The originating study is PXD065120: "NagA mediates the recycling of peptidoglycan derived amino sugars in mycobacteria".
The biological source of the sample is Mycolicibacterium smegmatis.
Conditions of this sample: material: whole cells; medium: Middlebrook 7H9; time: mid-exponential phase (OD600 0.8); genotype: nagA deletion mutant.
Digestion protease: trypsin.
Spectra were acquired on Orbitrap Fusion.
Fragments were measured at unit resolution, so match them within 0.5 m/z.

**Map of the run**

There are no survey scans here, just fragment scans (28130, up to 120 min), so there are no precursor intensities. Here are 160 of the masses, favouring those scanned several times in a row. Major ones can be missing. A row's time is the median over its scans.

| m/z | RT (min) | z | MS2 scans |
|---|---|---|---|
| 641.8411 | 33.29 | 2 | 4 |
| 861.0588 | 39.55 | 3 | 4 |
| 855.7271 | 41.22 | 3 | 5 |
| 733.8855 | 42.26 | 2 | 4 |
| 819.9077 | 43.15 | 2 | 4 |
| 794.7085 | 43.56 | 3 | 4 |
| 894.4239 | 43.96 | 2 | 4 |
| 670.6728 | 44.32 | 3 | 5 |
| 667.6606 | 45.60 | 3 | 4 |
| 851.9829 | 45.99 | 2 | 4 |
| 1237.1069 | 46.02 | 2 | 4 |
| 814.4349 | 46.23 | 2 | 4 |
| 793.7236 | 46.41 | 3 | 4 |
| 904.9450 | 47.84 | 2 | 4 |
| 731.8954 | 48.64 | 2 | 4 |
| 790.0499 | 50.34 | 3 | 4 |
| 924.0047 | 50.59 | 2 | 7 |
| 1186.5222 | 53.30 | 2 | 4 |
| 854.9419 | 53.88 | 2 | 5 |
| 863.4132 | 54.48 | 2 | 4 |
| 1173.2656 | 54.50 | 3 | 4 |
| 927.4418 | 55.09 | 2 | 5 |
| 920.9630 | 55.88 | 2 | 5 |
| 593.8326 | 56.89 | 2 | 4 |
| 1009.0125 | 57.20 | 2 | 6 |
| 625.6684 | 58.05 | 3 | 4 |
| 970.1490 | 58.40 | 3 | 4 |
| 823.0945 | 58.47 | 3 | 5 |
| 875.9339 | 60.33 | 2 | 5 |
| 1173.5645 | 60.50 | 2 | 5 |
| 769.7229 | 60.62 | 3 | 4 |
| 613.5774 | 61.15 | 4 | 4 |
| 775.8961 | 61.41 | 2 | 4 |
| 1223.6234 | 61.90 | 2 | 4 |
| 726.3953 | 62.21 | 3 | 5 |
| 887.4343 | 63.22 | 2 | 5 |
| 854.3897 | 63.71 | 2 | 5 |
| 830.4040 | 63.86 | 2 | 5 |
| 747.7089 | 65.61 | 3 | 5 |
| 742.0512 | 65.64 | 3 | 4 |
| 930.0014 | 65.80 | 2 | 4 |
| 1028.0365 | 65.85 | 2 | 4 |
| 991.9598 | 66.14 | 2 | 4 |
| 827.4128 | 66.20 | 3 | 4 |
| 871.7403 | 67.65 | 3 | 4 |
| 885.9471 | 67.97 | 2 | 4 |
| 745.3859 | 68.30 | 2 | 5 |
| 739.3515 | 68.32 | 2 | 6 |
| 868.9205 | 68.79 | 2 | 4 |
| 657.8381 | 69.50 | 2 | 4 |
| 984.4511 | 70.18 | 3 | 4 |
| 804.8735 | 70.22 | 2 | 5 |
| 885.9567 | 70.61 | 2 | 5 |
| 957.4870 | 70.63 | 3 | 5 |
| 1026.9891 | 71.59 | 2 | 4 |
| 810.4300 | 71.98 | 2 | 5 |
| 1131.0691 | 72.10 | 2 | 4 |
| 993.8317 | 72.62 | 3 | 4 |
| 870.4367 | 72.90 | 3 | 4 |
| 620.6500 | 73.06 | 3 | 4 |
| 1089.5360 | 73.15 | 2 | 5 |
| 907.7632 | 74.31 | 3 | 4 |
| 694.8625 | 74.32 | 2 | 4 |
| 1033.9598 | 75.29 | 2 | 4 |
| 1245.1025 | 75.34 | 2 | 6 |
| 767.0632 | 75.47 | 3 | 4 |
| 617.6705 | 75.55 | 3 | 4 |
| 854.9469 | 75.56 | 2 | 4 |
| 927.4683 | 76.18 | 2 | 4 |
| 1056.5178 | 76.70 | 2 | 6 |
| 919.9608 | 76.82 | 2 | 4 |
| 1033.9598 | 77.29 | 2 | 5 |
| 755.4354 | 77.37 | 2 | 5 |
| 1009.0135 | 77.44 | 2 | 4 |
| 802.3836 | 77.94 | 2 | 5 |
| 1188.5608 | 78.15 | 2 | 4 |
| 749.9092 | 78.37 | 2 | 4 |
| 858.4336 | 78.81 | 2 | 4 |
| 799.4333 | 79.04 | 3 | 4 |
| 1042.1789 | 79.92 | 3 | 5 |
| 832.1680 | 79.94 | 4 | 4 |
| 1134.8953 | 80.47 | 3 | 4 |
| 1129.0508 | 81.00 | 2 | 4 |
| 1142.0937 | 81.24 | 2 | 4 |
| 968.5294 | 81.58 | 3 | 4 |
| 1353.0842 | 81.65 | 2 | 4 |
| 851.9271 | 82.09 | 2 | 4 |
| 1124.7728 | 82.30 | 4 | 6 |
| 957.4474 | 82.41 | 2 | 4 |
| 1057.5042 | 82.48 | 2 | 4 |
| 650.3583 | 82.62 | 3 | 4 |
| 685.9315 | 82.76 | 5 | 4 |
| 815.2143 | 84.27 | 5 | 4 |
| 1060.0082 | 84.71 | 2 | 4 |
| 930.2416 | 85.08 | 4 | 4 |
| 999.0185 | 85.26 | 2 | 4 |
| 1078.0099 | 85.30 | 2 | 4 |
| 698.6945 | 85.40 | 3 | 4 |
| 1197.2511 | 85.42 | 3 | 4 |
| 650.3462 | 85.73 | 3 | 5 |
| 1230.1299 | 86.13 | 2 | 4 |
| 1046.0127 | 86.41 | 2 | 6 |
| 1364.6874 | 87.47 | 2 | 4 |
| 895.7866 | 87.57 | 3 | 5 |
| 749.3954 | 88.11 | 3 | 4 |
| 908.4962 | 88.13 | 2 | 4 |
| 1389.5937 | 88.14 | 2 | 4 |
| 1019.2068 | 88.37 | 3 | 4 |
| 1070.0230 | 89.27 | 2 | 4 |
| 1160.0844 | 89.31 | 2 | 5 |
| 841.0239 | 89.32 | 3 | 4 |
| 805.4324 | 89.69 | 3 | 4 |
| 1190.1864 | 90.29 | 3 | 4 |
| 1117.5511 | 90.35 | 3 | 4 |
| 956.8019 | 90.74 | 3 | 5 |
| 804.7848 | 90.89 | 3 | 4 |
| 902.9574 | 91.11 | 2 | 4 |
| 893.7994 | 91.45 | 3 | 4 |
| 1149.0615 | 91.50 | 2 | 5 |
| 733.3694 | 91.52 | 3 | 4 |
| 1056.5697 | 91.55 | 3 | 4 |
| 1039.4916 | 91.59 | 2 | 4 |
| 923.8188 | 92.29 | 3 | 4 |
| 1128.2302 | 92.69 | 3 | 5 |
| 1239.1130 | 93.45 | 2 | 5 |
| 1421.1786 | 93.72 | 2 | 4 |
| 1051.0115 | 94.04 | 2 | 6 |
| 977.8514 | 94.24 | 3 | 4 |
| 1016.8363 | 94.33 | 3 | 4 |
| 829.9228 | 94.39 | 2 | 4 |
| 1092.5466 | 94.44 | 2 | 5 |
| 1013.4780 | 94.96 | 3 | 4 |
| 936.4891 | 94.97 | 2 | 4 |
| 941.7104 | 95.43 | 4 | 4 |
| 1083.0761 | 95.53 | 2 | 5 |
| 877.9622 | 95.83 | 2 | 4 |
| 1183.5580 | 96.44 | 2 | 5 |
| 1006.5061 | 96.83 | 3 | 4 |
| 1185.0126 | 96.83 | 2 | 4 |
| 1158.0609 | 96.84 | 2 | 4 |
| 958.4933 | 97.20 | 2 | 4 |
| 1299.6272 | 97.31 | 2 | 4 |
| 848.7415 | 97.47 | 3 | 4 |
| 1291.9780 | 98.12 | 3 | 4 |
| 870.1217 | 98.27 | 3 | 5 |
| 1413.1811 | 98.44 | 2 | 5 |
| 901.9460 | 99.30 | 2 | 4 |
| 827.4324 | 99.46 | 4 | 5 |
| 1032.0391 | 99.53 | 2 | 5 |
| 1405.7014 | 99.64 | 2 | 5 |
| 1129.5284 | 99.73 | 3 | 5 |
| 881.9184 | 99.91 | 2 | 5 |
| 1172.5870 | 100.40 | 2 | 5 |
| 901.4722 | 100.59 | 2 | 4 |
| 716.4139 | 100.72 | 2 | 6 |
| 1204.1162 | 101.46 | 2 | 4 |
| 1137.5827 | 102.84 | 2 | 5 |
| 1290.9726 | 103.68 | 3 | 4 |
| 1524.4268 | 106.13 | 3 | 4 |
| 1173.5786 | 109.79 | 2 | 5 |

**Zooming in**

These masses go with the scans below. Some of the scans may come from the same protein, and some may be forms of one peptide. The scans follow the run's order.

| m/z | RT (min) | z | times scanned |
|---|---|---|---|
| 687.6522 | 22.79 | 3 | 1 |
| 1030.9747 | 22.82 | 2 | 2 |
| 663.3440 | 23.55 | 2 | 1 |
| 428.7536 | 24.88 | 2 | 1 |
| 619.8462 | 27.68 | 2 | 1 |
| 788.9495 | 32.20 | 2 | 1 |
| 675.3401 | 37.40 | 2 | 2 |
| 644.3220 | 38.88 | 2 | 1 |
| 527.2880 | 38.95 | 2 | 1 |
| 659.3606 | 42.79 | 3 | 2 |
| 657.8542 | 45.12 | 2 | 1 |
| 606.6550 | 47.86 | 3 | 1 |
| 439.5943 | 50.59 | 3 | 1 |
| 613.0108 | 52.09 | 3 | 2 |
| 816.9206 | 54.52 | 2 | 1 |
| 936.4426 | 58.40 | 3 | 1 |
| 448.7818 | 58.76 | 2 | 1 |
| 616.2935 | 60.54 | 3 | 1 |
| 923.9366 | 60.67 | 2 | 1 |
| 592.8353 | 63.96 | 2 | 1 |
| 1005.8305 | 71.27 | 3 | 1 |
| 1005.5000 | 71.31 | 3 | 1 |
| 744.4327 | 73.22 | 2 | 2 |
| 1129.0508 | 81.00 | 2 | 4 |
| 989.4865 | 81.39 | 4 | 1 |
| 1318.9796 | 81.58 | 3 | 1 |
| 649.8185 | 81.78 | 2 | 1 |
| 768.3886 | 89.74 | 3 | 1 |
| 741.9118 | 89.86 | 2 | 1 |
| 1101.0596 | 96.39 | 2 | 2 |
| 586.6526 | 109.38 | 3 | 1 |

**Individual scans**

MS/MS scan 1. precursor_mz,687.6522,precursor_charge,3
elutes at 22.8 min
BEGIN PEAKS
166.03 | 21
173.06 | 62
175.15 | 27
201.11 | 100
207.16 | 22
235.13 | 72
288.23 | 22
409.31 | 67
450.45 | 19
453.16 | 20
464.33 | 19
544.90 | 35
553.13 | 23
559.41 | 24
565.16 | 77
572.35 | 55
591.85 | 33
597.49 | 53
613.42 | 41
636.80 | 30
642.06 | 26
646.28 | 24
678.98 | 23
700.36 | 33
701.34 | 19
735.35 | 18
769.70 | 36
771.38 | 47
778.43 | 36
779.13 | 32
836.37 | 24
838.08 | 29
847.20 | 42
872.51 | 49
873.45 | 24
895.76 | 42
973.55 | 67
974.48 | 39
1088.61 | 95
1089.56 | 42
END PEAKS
What each peak is: 175.15 = y1+ | 409.31 = y3+ | 572.35 = y4+ | 700.36 = y5+ | 771.38 = y6+ | 872.51 = y7+ | 1088.61 = y9+ | 613.42 = y10++ | 778.43 = y14++ | 847.20 = y15++ | 565.16 = y15+++ | 895.76 = y16++ | 597.49 = y16+++ | 201.11 = b2+ | 735.35 = b8+ | 836.37 = b9+ | 838.08 = y15-H2O++ | 288.23 = b6-H2O++ | 544.90 = y9++ or b11++ | 646.28 = b7-H2O+ or b13++ | 973.55 = y8+ or b10+ | 701.34 = y5+ isotope | 873.45 = y7+ isotope | 1089.56 = y9+ isotope
Candidates, best first:
1. AEAPHSAATHDTTAQYAYR | 0.99

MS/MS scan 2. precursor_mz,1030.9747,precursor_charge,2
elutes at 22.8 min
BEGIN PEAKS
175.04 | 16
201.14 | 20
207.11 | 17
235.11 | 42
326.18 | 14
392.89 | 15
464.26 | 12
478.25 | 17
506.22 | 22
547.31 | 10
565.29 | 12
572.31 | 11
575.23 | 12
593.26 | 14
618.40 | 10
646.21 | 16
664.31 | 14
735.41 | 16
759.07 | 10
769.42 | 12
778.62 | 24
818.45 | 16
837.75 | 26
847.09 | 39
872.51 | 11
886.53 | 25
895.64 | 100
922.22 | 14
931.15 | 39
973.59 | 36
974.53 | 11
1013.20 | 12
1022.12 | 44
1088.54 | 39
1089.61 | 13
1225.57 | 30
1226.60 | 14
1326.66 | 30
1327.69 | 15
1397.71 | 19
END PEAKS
The same neutral mass as scan 1, in a different charge state and at about the same time. The peaks in common include that scan's b8+, y1+, y4+, y7+, y9+, y14++, y15++ and y16++.
What each peak is: 175.04 = y1+ | 572.31 = y4+ | 872.51 = y7+ | 1088.54 = y9+ | 1225.57 = y10+ | 1326.66 = y11+ | 1397.71 = y12+ | 778.62 = y14++ | 847.09 = y15++ | 895.64 = y16++ | 931.15 = y17++ | 201.14 = b2+ | 506.22 = b5+ | 593.26 = b6+ | 664.31 = b7+ | 735.41 = b8+ | 769.42 = y14-H2O++ | 886.53 = y16-H2O++ | 922.22 = y17-H2O++ | 575.23 = b6-H2O+ | 818.45 = b9-H2O+ | 478.25 = a5+ | 565.29 = a6+ | 646.21 = b7-H2O+ or b13++ | 973.59 = y8+ or b10+ | 1022.12 = precursor-H2O++ | 1089.61 = y9+ isotope | 1226.60 = y10+ isotope | 1327.69 = y11+ isotope
Candidates, best first:
1. AEAPHSAATHDTTAQYAYR | 0.99

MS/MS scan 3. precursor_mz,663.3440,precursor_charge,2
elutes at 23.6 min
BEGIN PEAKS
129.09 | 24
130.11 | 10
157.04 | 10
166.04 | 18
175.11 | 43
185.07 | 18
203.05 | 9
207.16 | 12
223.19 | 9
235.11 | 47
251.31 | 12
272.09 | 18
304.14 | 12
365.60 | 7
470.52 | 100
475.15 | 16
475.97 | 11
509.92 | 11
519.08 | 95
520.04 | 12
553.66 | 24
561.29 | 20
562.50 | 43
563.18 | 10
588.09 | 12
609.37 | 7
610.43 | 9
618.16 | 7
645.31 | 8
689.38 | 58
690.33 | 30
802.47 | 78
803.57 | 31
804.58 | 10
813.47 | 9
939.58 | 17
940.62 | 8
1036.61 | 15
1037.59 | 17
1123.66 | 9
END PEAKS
What each peak is: 304.14 = y2+ | 561.29 = y5+ | 689.38 = y6+ | 802.47 = y7+ | 939.58 = y8+ | 470.52 = y8++ | 1036.61 = y9+ | 519.08 = y9++ | 1123.66 = y10+ | 562.50 = y10++ | 203.05 = b2+ | 157.04 = y1-H2O+ | 509.92 = y9-H2O++ | 185.07 = b2-H2O+ | 272.09 = b3-H2O+ | 609.37 = a6+ | 175.11 = y1+ or a2+ | 690.33 = y6+ isotope | 803.57 = y7+ isotope | 940.62 = y8+ isotope
Candidates, best first:
1. TTSPHLQSAVER | 0.99

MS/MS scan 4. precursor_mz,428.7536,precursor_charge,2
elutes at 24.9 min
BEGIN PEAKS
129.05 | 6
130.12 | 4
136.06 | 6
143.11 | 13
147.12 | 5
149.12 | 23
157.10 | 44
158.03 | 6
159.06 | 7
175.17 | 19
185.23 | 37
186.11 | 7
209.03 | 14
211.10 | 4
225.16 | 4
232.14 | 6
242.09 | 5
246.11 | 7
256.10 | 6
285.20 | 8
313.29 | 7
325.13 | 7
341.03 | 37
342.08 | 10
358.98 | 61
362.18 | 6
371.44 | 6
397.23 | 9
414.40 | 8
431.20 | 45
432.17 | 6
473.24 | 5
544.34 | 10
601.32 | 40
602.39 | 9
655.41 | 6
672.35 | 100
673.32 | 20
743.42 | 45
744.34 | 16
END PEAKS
What each peak is: 175.17 = y1+ | 246.11 = y2+ | 431.20 = y4+ | 544.34 = y5+ | 601.32 = y6+ | 672.35 = y7+ | 743.42 = y8+ | 185.23 = b2+ | 256.10 = b3+ | 313.29 = b4+ | 655.41 = y7-NH3+ | 157.10 = a2+ | 285.20 = a4+ | 432.17 = y4+ isotope | 602.39 = y6+ isotope | 673.32 = y7+ isotope | 744.34 = y8+ isotope
Candidates, best first:
1. IAAGIGQAR | 0.99

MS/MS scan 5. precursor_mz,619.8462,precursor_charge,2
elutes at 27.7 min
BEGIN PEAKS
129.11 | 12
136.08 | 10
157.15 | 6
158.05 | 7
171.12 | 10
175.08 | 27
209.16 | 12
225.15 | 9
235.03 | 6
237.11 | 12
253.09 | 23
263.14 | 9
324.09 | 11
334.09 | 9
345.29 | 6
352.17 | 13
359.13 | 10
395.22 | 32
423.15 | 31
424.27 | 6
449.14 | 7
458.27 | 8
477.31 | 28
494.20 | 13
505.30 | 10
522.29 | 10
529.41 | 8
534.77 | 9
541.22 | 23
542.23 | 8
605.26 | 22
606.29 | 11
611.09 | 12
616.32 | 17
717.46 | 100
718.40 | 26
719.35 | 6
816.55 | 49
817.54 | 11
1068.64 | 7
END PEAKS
What each peak is: 175.08 = y1+ | 359.13 = y3+ | 458.27 = y4+ | 529.41 = y5+ | 616.32 = y6+ | 717.46 = y7+ | 816.55 = y8+ | 477.31 = y9++ | 1068.64 = y10+ | 534.77 = y10++ | 171.12 = b2+ | 423.15 = b4+ | 522.29 = b5+ | 157.15 = y1-H2O+ | 158.05 = y1-NH3+ | 605.26 = b6-H2O+ | 395.22 = a4+ | 494.20 = a5+ | 611.09 = precursor-H2O++ | 424.27 = b4+ isotope | 606.29 = b6-H2O+ isotope | 718.40 = y7+ isotope | 817.54 = y8+ isotope
Candidates, best first:
1. VADHVTSAVIAR | 0.99

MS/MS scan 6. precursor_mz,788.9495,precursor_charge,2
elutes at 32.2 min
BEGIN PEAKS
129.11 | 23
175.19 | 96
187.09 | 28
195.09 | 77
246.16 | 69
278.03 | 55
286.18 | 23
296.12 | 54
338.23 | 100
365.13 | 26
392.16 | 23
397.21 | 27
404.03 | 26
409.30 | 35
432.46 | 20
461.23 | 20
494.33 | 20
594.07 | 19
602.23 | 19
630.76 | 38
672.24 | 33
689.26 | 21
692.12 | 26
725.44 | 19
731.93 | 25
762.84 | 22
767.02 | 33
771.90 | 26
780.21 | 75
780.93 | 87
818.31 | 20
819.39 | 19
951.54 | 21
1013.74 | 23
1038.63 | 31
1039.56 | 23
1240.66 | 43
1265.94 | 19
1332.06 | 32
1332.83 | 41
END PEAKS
What each peak is: 175.19 = y1+ | 246.16 = y2+ | 692.12 = y12++ | 195.09 = b2+ | 296.12 = b3+ | 409.30 = b4+ | 725.44 = y6-NH3+ | 1038.63 = y9-NH3+ | 494.33 = a5+ | 780.21 = precursor-H2O++ | 780.93 = precursor-NH3++ | 1039.56 = y9-NH3+ isotope
Candidates, best first:
1. GHTLIVTLNRPEAR | 0.90

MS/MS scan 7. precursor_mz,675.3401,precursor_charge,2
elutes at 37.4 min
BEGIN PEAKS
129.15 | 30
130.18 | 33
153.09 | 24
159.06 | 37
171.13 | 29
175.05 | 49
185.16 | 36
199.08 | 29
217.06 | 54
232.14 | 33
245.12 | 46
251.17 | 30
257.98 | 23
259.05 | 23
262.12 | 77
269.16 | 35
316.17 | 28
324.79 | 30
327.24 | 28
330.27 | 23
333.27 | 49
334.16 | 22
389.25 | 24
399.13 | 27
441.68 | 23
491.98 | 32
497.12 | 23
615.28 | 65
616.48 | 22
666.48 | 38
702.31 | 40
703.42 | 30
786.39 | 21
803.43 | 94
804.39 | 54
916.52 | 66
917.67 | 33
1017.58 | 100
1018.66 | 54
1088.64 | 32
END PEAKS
What each peak is: 175.05 = y1+ | 389.25 = y3+ | 615.28 = y5+ | 702.31 = y6+ | 803.43 = y7+ | 916.52 = y8+ | 1017.58 = y9+ | 1088.64 = y10+ | 262.12 = b2+ | 333.27 = b3+ | 786.39 = y7-NH3+ | 245.12 = b2-NH3+ | 316.17 = b3-NH3+ | 666.48 = precursor-H2O++ | 804.39 = y7+ isotope | 917.67 = y8+ isotope | 1018.66 = y9+ isotope
Candidates, best first:
1. M[Oxidation]NATLTSPELTR | 0.99

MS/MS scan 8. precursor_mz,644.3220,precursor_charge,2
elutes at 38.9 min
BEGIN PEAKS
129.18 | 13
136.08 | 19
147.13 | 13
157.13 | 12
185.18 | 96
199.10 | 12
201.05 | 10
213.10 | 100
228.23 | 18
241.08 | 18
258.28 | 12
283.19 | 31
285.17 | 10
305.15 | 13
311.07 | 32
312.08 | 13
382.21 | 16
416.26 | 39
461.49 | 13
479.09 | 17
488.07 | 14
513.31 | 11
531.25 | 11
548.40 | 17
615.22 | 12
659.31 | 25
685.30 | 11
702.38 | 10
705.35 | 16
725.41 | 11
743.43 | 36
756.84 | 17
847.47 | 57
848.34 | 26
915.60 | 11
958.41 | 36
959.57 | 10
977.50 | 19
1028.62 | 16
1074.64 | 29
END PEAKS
What each peak is: 147.13 = y1+ | 416.26 = y3+ | 531.25 = y4+ | 743.43 = y6+ | 977.50 = y8+ | 311.07 = b2+ | 382.21 = b3+ | 129.18 = y1-H2O+ | 285.17 = y2-H2O+ | 513.31 = y4-H2O+ | 725.41 = y6-H2O+ | 283.19 = a2+ | 136.08 = imm(Y)
Candidates, best first:
1. FYAYPDDLRK | 0.99

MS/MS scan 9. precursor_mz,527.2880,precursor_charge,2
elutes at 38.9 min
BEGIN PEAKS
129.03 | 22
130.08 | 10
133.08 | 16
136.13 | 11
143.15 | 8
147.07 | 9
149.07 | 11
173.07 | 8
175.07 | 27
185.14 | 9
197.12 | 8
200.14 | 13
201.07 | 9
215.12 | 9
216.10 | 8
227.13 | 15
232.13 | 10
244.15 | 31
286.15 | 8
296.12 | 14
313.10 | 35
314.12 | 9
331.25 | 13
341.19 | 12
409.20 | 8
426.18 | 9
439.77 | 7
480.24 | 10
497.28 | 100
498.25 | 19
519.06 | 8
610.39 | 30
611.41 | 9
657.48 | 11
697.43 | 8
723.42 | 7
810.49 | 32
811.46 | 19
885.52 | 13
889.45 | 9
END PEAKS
What each peak is: 175.07 = y1+ | 497.28 = y4+ | 610.39 = y5+ | 810.49 = y7+ | 244.15 = b2+ | 331.25 = b3+ | 286.15 = y2-NH3+ | 480.24 = y4-NH3+ | 227.13 = b2-NH3+ | 313.10 = b3-H2O+ | 426.18 = b4-H2O+ | 519.06 = precursor-NH3++ | 498.25 = y4+ isotope | 611.41 = y5+ isotope | 811.46 = y7+ isotope
Candidates, best first:
1. DQSLLPPQR | 0.99

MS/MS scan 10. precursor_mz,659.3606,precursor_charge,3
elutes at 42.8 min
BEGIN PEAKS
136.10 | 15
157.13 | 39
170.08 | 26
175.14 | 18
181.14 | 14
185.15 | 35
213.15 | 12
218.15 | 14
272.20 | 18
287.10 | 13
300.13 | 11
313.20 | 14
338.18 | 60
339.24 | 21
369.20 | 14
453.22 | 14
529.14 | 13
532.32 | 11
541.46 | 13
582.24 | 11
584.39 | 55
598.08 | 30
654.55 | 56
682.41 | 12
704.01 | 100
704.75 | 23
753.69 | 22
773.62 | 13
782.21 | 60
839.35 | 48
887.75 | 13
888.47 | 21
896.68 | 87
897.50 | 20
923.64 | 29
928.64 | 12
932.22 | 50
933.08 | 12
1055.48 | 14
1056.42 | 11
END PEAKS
What each peak is: 175.14 = y1+ | 272.20 = y2+ | 584.39 = y5+ | 541.46 = y10++ | 598.08 = y11++ | 654.55 = y12++ | 704.01 = y13++ | 753.69 = y14++ | 782.21 = y15++ | 839.35 = y16++ | 896.68 = y17++ | 932.22 = y18++ | 185.15 = b2+ | 300.13 = b3+ | 682.41 = y6-NH3+ | 532.32 = y10-H2O++ | 453.22 = b5-H2O+ | 157.13 = a2+ or y1-H2O+ | 923.64 = y8+ or y18-NH3++
Candidates, best first:
1. LADNGVVLIASSHDVGRPR | 0.99

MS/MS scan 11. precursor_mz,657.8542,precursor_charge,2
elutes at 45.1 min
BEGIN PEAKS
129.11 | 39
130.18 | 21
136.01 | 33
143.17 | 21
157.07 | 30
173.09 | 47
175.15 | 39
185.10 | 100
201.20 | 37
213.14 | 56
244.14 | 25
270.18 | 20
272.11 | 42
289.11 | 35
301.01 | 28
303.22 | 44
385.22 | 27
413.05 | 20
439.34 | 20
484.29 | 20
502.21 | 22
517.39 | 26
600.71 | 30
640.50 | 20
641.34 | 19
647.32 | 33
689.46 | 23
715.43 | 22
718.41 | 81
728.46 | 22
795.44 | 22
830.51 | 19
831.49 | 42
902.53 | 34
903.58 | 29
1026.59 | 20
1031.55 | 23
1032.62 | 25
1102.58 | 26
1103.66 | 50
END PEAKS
What each peak is: 175.15 = y1+ | 303.22 = y3+ | 647.32 = y7+ | 718.41 = y8+ | 831.49 = y9+ | 902.53 = y10+ | 1031.55 = y11+ | 1102.58 = y12+ | 213.14 = b2+ | 484.29 = b5+ | 157.07 = y1-H2O+ | 185.10 = a2+ | 385.22 = a4+
Candidates, best first:
1. VIAEAIATAGDAGR | 0.99

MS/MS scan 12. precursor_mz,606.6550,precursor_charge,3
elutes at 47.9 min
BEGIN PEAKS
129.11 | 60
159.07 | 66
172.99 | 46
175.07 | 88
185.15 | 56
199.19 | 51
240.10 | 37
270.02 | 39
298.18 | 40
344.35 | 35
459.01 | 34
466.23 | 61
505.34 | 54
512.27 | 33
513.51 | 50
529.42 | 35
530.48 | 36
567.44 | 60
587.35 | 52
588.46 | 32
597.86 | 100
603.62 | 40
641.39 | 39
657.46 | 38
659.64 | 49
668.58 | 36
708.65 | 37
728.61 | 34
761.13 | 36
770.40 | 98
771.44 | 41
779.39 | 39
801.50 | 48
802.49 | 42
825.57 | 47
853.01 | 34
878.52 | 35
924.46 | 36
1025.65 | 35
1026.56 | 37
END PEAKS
What each peak is: 175.07 = y1+ | 466.23 = y4+ | 779.39 = y7+ | 878.52 = y8+ | 853.01 = y16++ | 172.99 = a2+
Candidates, best first:
1. LSTESATHLVAELPGHR | 0.90

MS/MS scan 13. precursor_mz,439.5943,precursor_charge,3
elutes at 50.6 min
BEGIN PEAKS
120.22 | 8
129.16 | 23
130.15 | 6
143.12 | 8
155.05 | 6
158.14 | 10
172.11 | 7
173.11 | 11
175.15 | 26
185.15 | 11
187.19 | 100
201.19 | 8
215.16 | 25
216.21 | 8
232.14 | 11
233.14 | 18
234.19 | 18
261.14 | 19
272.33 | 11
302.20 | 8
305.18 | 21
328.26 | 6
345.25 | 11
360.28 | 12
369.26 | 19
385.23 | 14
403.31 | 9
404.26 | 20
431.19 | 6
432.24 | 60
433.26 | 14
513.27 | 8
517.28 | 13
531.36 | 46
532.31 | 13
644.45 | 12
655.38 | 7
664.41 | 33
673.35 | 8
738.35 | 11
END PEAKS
What each peak is: 175.15 = y1+ | 232.14 = y2+ | 345.25 = y3+ | 173.11 = y3++ | 432.24 = y4+ | 531.36 = y5+ | 644.45 = y6+ | 143.12 = b2+ | 673.35 = b7+ | 158.14 = y1-NH3+ | 215.16 = y2-NH3+ | 513.27 = y5-H2O+ | 655.38 = b7-H2O+ | 120.22 = imm(F) | 433.26 = y4+ isotope | 532.31 = y5+ isotope
Candidates, best first:
1. AAKPGFTLVSLGR | 0.99

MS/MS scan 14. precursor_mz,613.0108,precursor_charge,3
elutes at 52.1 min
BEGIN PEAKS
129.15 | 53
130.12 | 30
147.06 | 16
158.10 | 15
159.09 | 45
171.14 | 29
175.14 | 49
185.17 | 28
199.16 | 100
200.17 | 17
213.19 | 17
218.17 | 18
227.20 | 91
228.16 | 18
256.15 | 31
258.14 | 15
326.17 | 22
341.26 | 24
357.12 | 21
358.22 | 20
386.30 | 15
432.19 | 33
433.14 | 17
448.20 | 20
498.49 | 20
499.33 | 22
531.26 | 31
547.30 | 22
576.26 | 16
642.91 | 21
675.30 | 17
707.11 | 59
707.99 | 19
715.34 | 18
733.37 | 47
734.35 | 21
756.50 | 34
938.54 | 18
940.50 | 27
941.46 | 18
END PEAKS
What each peak is: 147.06 = y1+ | 218.17 = y2+ | 576.26 = y6+ | 675.30 = y7+ | 940.50 = y10+ | 642.91 = y14++ | 707.11 = y16++ | 756.50 = y17++ | 227.20 = b2+ | 326.17 = b3+ | 129.15 = y1-H2O+ | 199.16 = a2+ | 941.46 = y10+ isotope
Candidates, best first:
1. LLVVGASSGIGHAVAESAAK | 0.90

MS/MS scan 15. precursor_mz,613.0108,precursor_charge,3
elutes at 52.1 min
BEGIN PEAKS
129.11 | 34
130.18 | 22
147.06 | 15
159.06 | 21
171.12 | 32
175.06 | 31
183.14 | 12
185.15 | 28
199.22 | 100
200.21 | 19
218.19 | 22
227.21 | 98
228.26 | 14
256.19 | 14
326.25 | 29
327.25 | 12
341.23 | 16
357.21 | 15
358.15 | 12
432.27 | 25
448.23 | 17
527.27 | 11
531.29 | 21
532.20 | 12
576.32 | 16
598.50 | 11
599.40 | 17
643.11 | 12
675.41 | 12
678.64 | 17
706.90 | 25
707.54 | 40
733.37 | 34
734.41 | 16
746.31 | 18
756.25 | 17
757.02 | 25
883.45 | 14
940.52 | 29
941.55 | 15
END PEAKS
Same precursor as scan 14 and at about the same time. The peaks in common include that scan's b3+, y1+, y2+, y6+, y7+, y10+, y14++ and y16++.
What each peak is: 147.06 = y1+ | 218.19 = y2+ | 576.32 = y6+ | 675.41 = y7+ | 746.31 = y8+ | 883.45 = y9+ | 940.52 = y10+ | 527.27 = y11++ | 599.40 = y13++ | 643.11 = y14++ | 678.64 = y15++ | 706.90 = y16++ | 227.21 = b2+ | 326.25 = b3+ | 129.11 = y1-H2O+ | 199.22 = a2+ | 941.55 = y10+ isotope
Candidates, best first:
1. LLVVGASSGIGHAVAESAAK | 0.99

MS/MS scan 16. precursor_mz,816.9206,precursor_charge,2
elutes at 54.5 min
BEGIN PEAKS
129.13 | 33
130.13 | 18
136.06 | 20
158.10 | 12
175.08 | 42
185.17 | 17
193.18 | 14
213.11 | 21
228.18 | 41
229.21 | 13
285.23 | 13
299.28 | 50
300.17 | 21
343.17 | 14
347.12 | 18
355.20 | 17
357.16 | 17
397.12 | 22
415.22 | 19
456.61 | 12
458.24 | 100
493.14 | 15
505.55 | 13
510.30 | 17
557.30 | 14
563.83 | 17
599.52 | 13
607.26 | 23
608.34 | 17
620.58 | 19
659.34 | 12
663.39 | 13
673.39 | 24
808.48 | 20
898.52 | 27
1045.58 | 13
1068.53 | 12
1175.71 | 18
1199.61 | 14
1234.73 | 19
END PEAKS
What each peak is: 175.08 = y1+ | 458.24 = y4+ | 1199.61 = y11+ | 1175.71 = b12+ | 158.10 = y1-NH3+ | 343.17 = y3-H2O+
Candidates, best first:
1. AAGPHADITLLDPADR | 0.90

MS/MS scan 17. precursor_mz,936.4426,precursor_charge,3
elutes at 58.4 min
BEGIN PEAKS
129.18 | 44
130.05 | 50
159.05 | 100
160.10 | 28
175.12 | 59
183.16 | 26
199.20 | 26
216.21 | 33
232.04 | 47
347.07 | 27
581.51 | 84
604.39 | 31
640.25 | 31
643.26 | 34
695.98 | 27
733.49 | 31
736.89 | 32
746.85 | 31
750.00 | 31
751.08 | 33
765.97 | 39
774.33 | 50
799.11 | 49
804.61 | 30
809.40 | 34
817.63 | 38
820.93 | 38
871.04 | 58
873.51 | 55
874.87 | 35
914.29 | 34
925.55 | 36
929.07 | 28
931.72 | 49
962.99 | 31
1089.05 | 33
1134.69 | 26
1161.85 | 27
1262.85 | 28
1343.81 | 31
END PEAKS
What each peak is: 175.12 = y1+ | 581.51 = b6+ | 159.05 = imm(W)
Candidates, best first:
1. VDGIVPPDVMPYTFGGNWFADAPADR | 0.60

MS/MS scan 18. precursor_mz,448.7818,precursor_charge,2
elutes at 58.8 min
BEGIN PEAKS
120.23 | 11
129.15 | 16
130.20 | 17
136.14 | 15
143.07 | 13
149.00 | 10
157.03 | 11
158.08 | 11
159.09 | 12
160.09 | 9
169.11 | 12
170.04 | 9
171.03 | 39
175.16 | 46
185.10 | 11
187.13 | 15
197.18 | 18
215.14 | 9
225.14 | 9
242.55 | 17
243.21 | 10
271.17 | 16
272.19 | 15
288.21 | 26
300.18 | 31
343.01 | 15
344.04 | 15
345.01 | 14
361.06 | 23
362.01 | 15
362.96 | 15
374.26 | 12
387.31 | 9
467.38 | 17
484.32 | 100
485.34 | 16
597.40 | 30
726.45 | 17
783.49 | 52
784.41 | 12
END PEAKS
What each peak is: 175.16 = y1+ | 288.21 = y2+ | 387.31 = y3+ | 484.32 = y4+ | 597.40 = y5+ | 726.45 = y6+ | 783.49 = y7+ | 171.03 = b2+ | 300.18 = b3+ | 157.03 = y1-H2O+ | 271.17 = y2-NH3+ | 143.07 = a2+ | 485.34 = y4+ isotope | 784.41 = y7+ isotope
Candidates, best first:
1. LGELPVLR | 0.99

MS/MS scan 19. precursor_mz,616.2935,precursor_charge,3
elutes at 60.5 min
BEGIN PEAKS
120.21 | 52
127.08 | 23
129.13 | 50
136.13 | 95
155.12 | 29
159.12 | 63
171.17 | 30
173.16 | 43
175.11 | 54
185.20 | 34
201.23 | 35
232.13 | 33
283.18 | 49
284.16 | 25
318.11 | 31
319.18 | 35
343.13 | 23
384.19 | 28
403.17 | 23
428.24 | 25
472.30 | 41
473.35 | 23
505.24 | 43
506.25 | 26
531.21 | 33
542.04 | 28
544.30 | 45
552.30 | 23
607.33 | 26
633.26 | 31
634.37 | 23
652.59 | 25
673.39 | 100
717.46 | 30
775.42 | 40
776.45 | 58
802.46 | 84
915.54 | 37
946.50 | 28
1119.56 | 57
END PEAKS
What each peak is: 175.11 = y1+ | 232.13 = y2+ | 319.18 = y3+ | 505.24 = y4+ | 633.26 = y5+ | 283.18 = a2+ | 120.21 = imm(F) | 136.13 = imm(Y) | 159.12 = imm(W)
Candidates, best first:
1. FYFVHSYAAQQWSGR | 0.90

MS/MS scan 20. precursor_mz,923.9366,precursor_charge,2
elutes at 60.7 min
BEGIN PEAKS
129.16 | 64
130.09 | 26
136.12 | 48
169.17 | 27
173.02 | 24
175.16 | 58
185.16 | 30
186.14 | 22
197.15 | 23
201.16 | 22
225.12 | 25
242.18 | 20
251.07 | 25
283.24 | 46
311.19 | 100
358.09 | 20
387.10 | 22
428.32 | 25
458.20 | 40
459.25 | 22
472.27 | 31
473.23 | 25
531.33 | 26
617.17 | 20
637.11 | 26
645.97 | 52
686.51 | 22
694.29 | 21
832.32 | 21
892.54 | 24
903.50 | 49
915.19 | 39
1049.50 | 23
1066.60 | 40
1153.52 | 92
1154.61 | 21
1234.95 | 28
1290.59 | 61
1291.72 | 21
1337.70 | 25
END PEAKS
What each peak is: 175.16 = y1+ | 832.32 = y7+ | 903.50 = y8+ | 1066.60 = y9+ | 1153.52 = y10+ | 1290.59 = y11+ | 645.97 = y11++ | 311.19 = b2+ | 458.20 = b3+ | 694.29 = b5+ | 1049.50 = y9-NH3+ | 686.51 = y12-H2O++ | 283.24 = a2+ | 915.19 = precursor-H2O++ | 136.12 = imm(Y) | 1154.61 = y10+ isotope | 1291.72 = y11+ isotope
Candidates, best first:
1. FYFVHSYAAQQWSGR | 0.99

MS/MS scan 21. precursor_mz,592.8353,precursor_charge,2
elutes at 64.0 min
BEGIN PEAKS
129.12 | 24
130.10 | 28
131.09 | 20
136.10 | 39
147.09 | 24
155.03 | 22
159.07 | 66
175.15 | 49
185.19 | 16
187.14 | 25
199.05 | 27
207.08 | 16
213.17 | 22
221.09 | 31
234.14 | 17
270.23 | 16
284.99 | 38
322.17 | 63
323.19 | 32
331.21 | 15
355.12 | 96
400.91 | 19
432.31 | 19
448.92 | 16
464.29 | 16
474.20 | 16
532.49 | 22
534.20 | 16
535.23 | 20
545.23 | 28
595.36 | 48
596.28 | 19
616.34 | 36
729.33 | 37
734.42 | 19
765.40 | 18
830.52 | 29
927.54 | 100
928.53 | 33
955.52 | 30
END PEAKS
What each peak is: 175.15 = y1+ | 474.20 = y4+ | 545.23 = y5+ | 616.34 = y6+ | 729.33 = y7+ | 830.52 = y8+ | 927.54 = y9+ | 464.29 = y9++ | 159.07 = b2+ | 355.12 = b4+ | 928.53 = y9+ isotope
Candidates, best first:
1. SAVPTLAAALDR | 0.99

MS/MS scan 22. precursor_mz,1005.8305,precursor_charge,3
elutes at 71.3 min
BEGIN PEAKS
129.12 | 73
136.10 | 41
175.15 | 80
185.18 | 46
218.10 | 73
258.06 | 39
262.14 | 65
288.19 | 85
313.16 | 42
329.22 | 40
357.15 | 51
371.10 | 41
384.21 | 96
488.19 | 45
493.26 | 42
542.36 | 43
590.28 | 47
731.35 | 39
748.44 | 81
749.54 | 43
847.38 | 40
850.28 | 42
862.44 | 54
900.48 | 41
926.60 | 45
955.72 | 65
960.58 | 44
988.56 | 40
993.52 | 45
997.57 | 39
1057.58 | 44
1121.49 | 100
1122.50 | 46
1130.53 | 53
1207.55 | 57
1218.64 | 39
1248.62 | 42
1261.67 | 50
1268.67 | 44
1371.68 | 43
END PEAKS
What each peak is: 218.10 = y2+ | 590.28 = y6+ | 748.44 = y8+ | 847.38 = y9+ | 960.58 = y10+ | 384.21 = b3+ | 850.28 = b7+ | 129.12 = y1-H2O+ | 749.54 = y8+ isotope
Candidates, best first:
1. VFHHTEVDDKFSGQGLAGELVSAGLSDAK via the M+1 peak | 0.60
2. VFHHTEVDDKFSGQ[Deamidated]GLAGELVSAGLSDAK | 0.30
The extra dalton could be deamidation or an isotope peak.

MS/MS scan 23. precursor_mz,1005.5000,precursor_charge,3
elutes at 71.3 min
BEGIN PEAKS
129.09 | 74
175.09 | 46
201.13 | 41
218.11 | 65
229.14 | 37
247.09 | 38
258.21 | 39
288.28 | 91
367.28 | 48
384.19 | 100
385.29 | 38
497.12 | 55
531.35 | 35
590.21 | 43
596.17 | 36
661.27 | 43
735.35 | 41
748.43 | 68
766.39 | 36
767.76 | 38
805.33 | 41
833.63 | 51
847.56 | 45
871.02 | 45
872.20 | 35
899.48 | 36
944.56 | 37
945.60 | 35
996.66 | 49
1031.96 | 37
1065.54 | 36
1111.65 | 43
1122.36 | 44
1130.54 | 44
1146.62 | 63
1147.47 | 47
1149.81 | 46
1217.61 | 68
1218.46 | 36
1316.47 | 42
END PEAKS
What each peak is: 218.11 = y2+ | 590.21 = y6+ | 661.27 = y7+ | 748.43 = y8+ | 847.56 = y9+ | 1146.62 = y12+ | 1217.61 = y13+ | 1316.47 = y26++ | 247.09 = b2+ | 384.19 = b3+ | 899.48 = b16++ | 129.09 = y1-H2O+ | 229.14 = b2-H2O+ | 1147.47 = y12+ isotope | 1218.46 = y13+ isotope
Candidates, best first:
1. VFHHTEVDDKFSGQGLAGELVSAGLSDAK | 0.90

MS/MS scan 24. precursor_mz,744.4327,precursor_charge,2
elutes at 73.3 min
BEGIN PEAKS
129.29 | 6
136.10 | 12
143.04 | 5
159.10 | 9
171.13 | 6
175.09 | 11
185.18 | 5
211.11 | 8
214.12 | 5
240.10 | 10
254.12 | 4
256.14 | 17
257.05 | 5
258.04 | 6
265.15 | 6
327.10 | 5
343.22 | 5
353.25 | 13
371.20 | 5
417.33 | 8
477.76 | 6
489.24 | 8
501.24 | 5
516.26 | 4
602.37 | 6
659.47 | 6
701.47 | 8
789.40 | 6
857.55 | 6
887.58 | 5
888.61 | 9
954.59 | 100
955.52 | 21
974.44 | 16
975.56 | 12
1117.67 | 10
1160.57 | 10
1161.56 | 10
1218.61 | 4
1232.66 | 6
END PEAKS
What each peak is: 175.09 = y1+ | 501.24 = y5+ | 602.37 = y6+ | 701.47 = y7+ | 857.55 = y9+ | 954.59 = y10+ | 477.76 = y10++ | 1117.67 = y11+ | 1218.61 = y12+ | 659.47 = y13++ | 171.13 = b2+ | 371.20 = b4+ | 256.14 = y2-H2O+ | 353.25 = b4-H2O+ | 516.26 = b5-H2O+ | 143.04 = a2+ | 343.22 = a4+ | 136.10 = imm(Y) | 955.52 = y10+ isotope
Candidates, best first:
1. LGVTYPGVVTGGIVR | 0.99

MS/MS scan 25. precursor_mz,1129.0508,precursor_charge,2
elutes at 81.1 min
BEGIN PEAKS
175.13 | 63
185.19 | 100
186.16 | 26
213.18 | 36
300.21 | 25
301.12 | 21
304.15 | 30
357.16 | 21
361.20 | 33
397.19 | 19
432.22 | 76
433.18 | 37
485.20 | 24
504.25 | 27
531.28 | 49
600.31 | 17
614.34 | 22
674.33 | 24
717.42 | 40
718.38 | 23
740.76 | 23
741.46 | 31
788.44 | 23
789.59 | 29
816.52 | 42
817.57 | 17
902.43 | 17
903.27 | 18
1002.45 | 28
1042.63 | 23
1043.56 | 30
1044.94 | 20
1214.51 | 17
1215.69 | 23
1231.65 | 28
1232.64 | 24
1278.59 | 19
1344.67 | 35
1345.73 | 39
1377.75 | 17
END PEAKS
What each peak is: 175.13 = y1+ | 304.15 = y2+ | 504.25 = y4+ | 674.33 = y6+ | 816.52 = y8+ | 1002.45 = y10+ | 1231.65 = y12+ | 1344.67 = y13+ | 185.19 = b2+ | 300.21 = b3+ | 357.16 = b4+ | 485.20 = b5+ | 614.34 = b6+ | 600.31 = y5-NH3+ | 1214.51 = y12-NH3+ | 817.57 = y8+ isotope | 1232.64 = y12+ isotope
Candidates, best first:
1. ALDGQEVTVLNDADAAGLAEER | 0.99

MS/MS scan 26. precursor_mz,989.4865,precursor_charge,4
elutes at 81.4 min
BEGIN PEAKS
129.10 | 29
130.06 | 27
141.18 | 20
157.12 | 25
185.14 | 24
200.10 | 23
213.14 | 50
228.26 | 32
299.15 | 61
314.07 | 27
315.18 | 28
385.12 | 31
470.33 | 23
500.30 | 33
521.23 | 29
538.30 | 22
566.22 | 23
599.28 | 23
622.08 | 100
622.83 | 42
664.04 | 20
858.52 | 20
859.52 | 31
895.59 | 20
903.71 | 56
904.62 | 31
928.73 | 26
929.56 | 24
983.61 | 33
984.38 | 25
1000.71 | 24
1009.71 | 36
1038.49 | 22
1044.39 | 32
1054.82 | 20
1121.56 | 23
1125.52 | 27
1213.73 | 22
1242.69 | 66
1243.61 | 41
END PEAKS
What each peak is: 315.18 = y3+ | 500.30 = y5+ | 599.28 = y6+ | 858.52 = y9+ | 929.56 = y10+ | 1044.39 = y11+ | 1242.69 = y13+ | 622.08 = y13++ | 1121.56 = y21++ | 185.14 = b2+ | 299.15 = b3+ | 129.10 = y1-H2O+ | 200.10 = y2-H2O+ | 566.22 = b6-NH3+ | 157.12 = a2+ | 1243.61 = y13+ isotope
Candidates, best first:
1. ALNLGNPDPAETYSSSPHLYEDLDIPTDATGTVGKPAK | 0.90

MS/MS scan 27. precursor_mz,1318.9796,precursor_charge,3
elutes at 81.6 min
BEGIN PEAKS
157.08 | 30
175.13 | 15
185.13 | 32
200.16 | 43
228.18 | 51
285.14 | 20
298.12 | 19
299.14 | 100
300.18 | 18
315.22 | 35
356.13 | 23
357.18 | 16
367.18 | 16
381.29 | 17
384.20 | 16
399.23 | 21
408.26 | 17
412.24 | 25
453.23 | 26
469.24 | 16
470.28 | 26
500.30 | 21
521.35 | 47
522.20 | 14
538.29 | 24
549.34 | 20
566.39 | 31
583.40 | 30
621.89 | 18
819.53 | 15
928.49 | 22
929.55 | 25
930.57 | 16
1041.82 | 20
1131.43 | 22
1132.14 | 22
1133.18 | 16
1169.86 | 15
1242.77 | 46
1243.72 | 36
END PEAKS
The same neutral mass as scan 26, at another charge and at about the same time. The peaks in common include scan 26's b2+, b3+, y3+, y5+, y10+, y13+ and y13++.
What each peak is: 315.22 = y3+ | 500.30 = y5+ | 929.55 = y10+ | 1242.77 = y13+ | 621.89 = y13++ | 1169.86 = y22++ | 185.13 = b2+ | 299.14 = b3+ | 412.24 = b4+ | 469.24 = b5+ | 583.40 = b6+ | 200.16 = y2-H2O+ | 298.12 = y3-NH3+ | 566.39 = b6-NH3+ | 157.08 = a2+ | 930.57 = y10+ isotope | 1243.72 = y13+ isotope
Candidates, best first:
1. ALNLGNPDPAETYSSSPHLYEDLDIPTDATGTVGKPAK | 0.90

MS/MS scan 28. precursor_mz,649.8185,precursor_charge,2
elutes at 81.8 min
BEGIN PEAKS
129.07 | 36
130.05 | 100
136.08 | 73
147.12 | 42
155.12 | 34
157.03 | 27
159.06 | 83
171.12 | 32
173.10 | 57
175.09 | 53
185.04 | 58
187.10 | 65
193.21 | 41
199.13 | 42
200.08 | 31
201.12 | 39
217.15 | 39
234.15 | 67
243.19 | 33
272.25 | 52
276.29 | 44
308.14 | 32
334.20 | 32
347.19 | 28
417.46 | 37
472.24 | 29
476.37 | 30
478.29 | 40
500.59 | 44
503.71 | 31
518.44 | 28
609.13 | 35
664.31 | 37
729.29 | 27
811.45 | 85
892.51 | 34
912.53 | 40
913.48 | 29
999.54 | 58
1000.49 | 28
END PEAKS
What each peak is: 147.12 = y1+ | 234.15 = y2+ | 347.19 = y3+ | 478.29 = y4+ | 664.31 = y6+ | 811.45 = y7+ | 912.53 = y8+ | 999.54 = y9+ | 187.10 = b2+ | 159.06 = a2+ | 272.25 = a3+ | 913.48 = y8+ isotope | 1000.49 = y9+ isotope
Candidates, best first:
1. ADLSTFGEMLSK | 0.99

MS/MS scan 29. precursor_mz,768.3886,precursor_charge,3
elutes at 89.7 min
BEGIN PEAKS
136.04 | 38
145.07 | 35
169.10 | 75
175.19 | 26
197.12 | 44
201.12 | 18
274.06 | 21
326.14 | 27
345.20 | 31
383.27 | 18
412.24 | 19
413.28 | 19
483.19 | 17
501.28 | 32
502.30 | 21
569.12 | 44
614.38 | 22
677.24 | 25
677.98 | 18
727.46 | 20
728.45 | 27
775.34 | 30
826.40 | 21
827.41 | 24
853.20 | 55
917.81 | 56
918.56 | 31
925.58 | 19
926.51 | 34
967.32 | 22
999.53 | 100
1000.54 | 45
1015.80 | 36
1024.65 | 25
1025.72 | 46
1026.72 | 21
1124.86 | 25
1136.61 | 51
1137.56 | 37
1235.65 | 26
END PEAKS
What each peak is: 175.19 = y1+ | 345.20 = y3+ | 999.53 = y9+ | 1136.61 = y10+ | 1235.65 = y11+ | 775.34 = y14++ | 853.20 = y16++ | 917.81 = y17++ | 967.32 = y18++ | 145.07 = b2+ | 826.40 = b9+ | 727.46 = a8+ | 274.06 = b3+ or y2+ | 569.12 = y16+++ or y10++ | 1015.80 = y19++ or b20++ | 1000.54 = y9+ isotope | 1137.56 = y10+ isotope
Candidates, best first:
1. SGEPVEGVAELVHPDDLVDAVR | 0.99

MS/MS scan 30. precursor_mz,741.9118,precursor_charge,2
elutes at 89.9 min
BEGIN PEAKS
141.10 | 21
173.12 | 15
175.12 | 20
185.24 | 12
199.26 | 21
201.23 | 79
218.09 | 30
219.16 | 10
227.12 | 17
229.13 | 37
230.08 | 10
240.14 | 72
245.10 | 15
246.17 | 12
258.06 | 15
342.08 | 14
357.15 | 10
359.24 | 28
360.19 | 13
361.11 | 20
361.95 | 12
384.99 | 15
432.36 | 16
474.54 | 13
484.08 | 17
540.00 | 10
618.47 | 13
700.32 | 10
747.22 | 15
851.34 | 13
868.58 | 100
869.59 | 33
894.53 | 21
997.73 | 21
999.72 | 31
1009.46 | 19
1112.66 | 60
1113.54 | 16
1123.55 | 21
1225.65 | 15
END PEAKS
What each peak is: 175.12 = y1+ | 359.24 = y3+ | 700.32 = y6+ | 868.58 = y8+ | 997.73 = y9+ | 1112.66 = y10+ | 1225.65 = y11+ | 258.06 = b3+ | 1009.46 = b10+ | 141.10 = b2-H2O+ | 240.14 = b3-H2O+ | 869.59 = y8+ isotope | 1113.54 = y10+ isotope
Candidates, best first:
1. GTVIDEPALIDALR | 0.99

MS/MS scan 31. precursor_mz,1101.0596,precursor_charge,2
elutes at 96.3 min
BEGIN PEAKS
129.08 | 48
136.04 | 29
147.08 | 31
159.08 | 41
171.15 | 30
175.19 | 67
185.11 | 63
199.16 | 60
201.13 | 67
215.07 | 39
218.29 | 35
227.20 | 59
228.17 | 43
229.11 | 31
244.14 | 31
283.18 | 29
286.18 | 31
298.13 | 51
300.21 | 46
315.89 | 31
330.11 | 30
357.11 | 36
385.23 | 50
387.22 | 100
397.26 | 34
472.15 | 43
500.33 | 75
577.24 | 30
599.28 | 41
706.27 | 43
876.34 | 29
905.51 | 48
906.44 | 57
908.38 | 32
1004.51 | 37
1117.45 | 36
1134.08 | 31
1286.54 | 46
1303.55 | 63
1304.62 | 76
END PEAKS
What each peak is: 147.08 = y1+ | 218.29 = y2+ | 906.44 = y8+ | 1303.55 = y13+ | 215.07 = b2+ | 330.11 = b3+ | 387.22 = b4+ | 500.33 = b5+ | 599.28 = b6+ | 129.08 = y1-H2O+
Candidates, best first:
1. DVDGIVVSLPGTAATENMVNAK | 0.90

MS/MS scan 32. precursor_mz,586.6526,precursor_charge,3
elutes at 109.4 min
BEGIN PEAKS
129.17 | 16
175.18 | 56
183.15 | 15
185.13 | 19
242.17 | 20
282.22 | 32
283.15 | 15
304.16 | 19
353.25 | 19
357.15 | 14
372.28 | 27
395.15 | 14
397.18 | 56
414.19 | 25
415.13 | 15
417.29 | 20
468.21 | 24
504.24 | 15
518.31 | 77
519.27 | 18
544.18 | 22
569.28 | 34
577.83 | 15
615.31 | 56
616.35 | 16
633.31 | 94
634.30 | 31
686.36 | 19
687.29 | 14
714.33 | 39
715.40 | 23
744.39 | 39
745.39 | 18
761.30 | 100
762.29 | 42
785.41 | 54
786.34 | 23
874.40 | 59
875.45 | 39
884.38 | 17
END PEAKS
What each peak is: 175.18 = y1+ | 304.16 = y2+ | 417.29 = y3+ | 518.31 = y4+ | 633.31 = y5+ | 761.30 = y6+ | 874.40 = y7+ | 282.22 = b3+ | 353.25 = b4+ | 468.21 = b5+ | 615.31 = b6+ | 714.33 = b7+ | 785.41 = b8+ | 884.38 = b9+ | 744.39 = y6-NH3+ | 686.36 = a7+ | 519.27 = y4+ isotope | 616.35 = b6+ isotope | 634.30 = y5+ isotope | 715.40 = b7+ isotope | 745.39 = y6-NH3+ isotope | 762.29 = y6+ isotope | 786.34 = b8+ isotope | 875.45 = y7+ isotope
Candidates, best first:
1. APLADFVAVLQDTLER | 0.99

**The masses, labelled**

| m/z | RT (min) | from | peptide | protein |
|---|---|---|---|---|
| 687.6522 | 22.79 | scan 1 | AEAPHSAATHDTTAQYAYR | rhlE |
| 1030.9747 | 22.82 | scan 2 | AEAPHSAATHDTTAQYAYR | rhlE |
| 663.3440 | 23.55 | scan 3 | TTSPHLQSAVER | Dihydrofolate synthase/folylpolyglutamate synthase (I7GCL2) |
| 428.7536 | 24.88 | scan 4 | IAAGIGQAR | Bifunctional enzyme riboflavin biosynthesis protein ribD: diaminohydroxyphosphoribosylaminopyrimidine deaminase + 5-amino-6-(5-phosphoribosylamino)uracil reductase (I7G7F4) |
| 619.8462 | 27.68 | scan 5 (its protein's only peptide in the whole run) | VADHVTSAVIAR | Alpha/beta hydrolase fold protein (I7GGN0) (rests on one peptide) |
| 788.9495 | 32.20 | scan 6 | GHTLIVTLNRPEAR | echA19 |
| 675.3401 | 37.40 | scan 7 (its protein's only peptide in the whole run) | M[Oxidation]NATLTSPELTR | DUF7455 domain-containing protein (A0QVZ9) (rests on one peptide) |
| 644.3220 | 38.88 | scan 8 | FYAYPDDLRK | Bifunctional enzyme riboflavin biosynthesis protein ribD: diaminohydroxyphosphoribosylaminopyrimidine deaminase + 5-amino-6-(5-phosphoribosylamino)uracil reductase (I7G7F4) |
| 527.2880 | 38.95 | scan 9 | DQSLLPPQR | D-isomer specific 2-hydroxyacid dehydrogenase, NAD-binding (A0QXT8) |
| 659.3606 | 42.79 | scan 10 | LADNGVVLIASSHDVGRPR | Clavaldehyde dehydrogenase (A0R1G3) |
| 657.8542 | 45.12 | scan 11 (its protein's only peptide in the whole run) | VIAEAIATAGDAGR | Four-carbon acid sugar kinase family protein (I7G2P2) (rests on one peptide) |
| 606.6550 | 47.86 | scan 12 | LSTESATHLVAELPGHR | Conserved hypothetical proline rich protein (I7GDB0) |
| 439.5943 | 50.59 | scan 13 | AAKPGFTLVSLGR | D-isomer specific 2-hydroxyacid dehydrogenase, NAD-binding (A0QXT8) |
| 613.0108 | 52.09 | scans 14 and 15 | LLVVGASSGIGHAVAESAAK | Clavaldehyde dehydrogenase (A0R1G3) |
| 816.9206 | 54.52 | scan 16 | AAGPHADITLLDPADR | hemY |
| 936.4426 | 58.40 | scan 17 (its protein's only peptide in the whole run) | VDGIVPPDVMPYTFGGNWFADAPADR (uncertain) | Phosphotransferase enzyme family protein (A0QU15), if the peptide is right (rests on one peptide) |
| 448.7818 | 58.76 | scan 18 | LGELPVLR | Short-chain dehydrogenase/reductase SDR (I7FPA9) |
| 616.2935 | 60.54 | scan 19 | FYFVHSYAAQQWSGR | hisH |
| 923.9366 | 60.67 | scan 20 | FYFVHSYAAQQWSGR | hisH |
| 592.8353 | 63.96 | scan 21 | SAVPTLAAALDR | hemY |
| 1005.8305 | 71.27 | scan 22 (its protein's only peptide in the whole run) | VFHHTEVDDKFSGQGLAGELVSAGLSDAK via the M+1 peak (uncertain) | Acetyltransferase-like protein (I7F5E0) (rests on one peptide) |
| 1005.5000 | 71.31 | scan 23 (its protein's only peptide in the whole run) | VFHHTEVDDKFSGQGLAGELVSAGLSDAK | Acetyltransferase-like protein (I7F5E0) (rests on one peptide) |
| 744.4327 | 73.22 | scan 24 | LGVTYPGVVTGGIVR | Polyphosphate glucokinase (A0QW03) |
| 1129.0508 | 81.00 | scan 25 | ALDGQEVTVLNDADAAGLAEER | Polyphosphate glucokinase (A0QW03) |
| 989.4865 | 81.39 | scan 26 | ALNLGNPDPAETYSSSPHLYEDLDIPTDATGTVGKPAK | rhlE |
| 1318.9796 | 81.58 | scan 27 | ALNLGNPDPAETYSSSPHLYEDLDIPTDATGTVGKPAK | rhlE |
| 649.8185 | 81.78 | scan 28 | ADLSTFGEMLSK | Short-chain dehydrogenase/reductase SDR (I7FPA9) |
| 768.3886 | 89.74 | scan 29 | SGEPVEGVAELVHPDDLVDAVR | D-isomer specific 2-hydroxyacid dehydrogenase, NAD-binding (A0QXT8) |
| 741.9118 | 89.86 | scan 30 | GTVIDEPALIDALR | D-isomer specific 2-hydroxyacid dehydrogenase, NAD-binding (A0QXT8) |
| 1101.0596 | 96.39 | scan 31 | DVDGIVVSLPGTAATENMVNAK | D-isomer specific 2-hydroxyacid dehydrogenase, NAD-binding (A0QXT8) |
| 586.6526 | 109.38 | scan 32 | APLADFVAVLQDTLER | Conserved hypothetical proline rich protein (I7GDB0) |

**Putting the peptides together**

- Scans 1, 2, 26 and 27: 2 peptides of RNA helicase (rhlE, I7G5C3). These scans cover residues 232-250 and 387-424 of its 514 residues.
- Scans 4 and 8: 2 peptides of Bifunctional enzyme riboflavin biosynthesis protein ribD: diaminohydroxyphosphoribosylaminopyrimidine deaminase + 5-amino-6-(5-phosphoribosylamino)uracil reductase (MSMEI_2718, I7G7F4). These scans cover residues 31-40 and 229-237 of its 260 residues.
- Scans 9, 13, 29, 30 and 31: 5 peptides of D-isomer specific 2-hydroxyacid dehydrogenase, NAD-binding (MSMEG_3422, A0QXT8). These scans cover residues 27-35, 197-240 and 244-270 of its 343 residues.
- Scans 10, 14 and 15: 2 peptides of Clavaldehyde dehydrogenase (MSMEG_4742, A0R1G3). These scans cover residues 13-32 and 128-146 of its 258 residues.
- Scans 12 and 32: 2 peptides of Conserved hypothetical proline rich protein (MSMEI_4248, I7GDB0). These scans cover residues 235-251 and 267-282 of its 592 residues.
- Scans 16 and 21: 2 peptides of Coproporphyrinogen III oxidase (hemY, I7FCD0). These scans cover residues 24-39 and 181-192 of its 453 residues.
- Scans 18 and 28: 2 peptides of Short-chain dehydrogenase/reductase SDR (MSMEI_4090, I7FPA9). These scans cover residues 198-209 and 258-265 of its 295 residues.
- Scans 24 and 25: 2 peptides of Polyphosphate glucokinase (MSMEG_2760, A0QW03). These scans cover residues 78-92 and 113-134 of its 272 residues.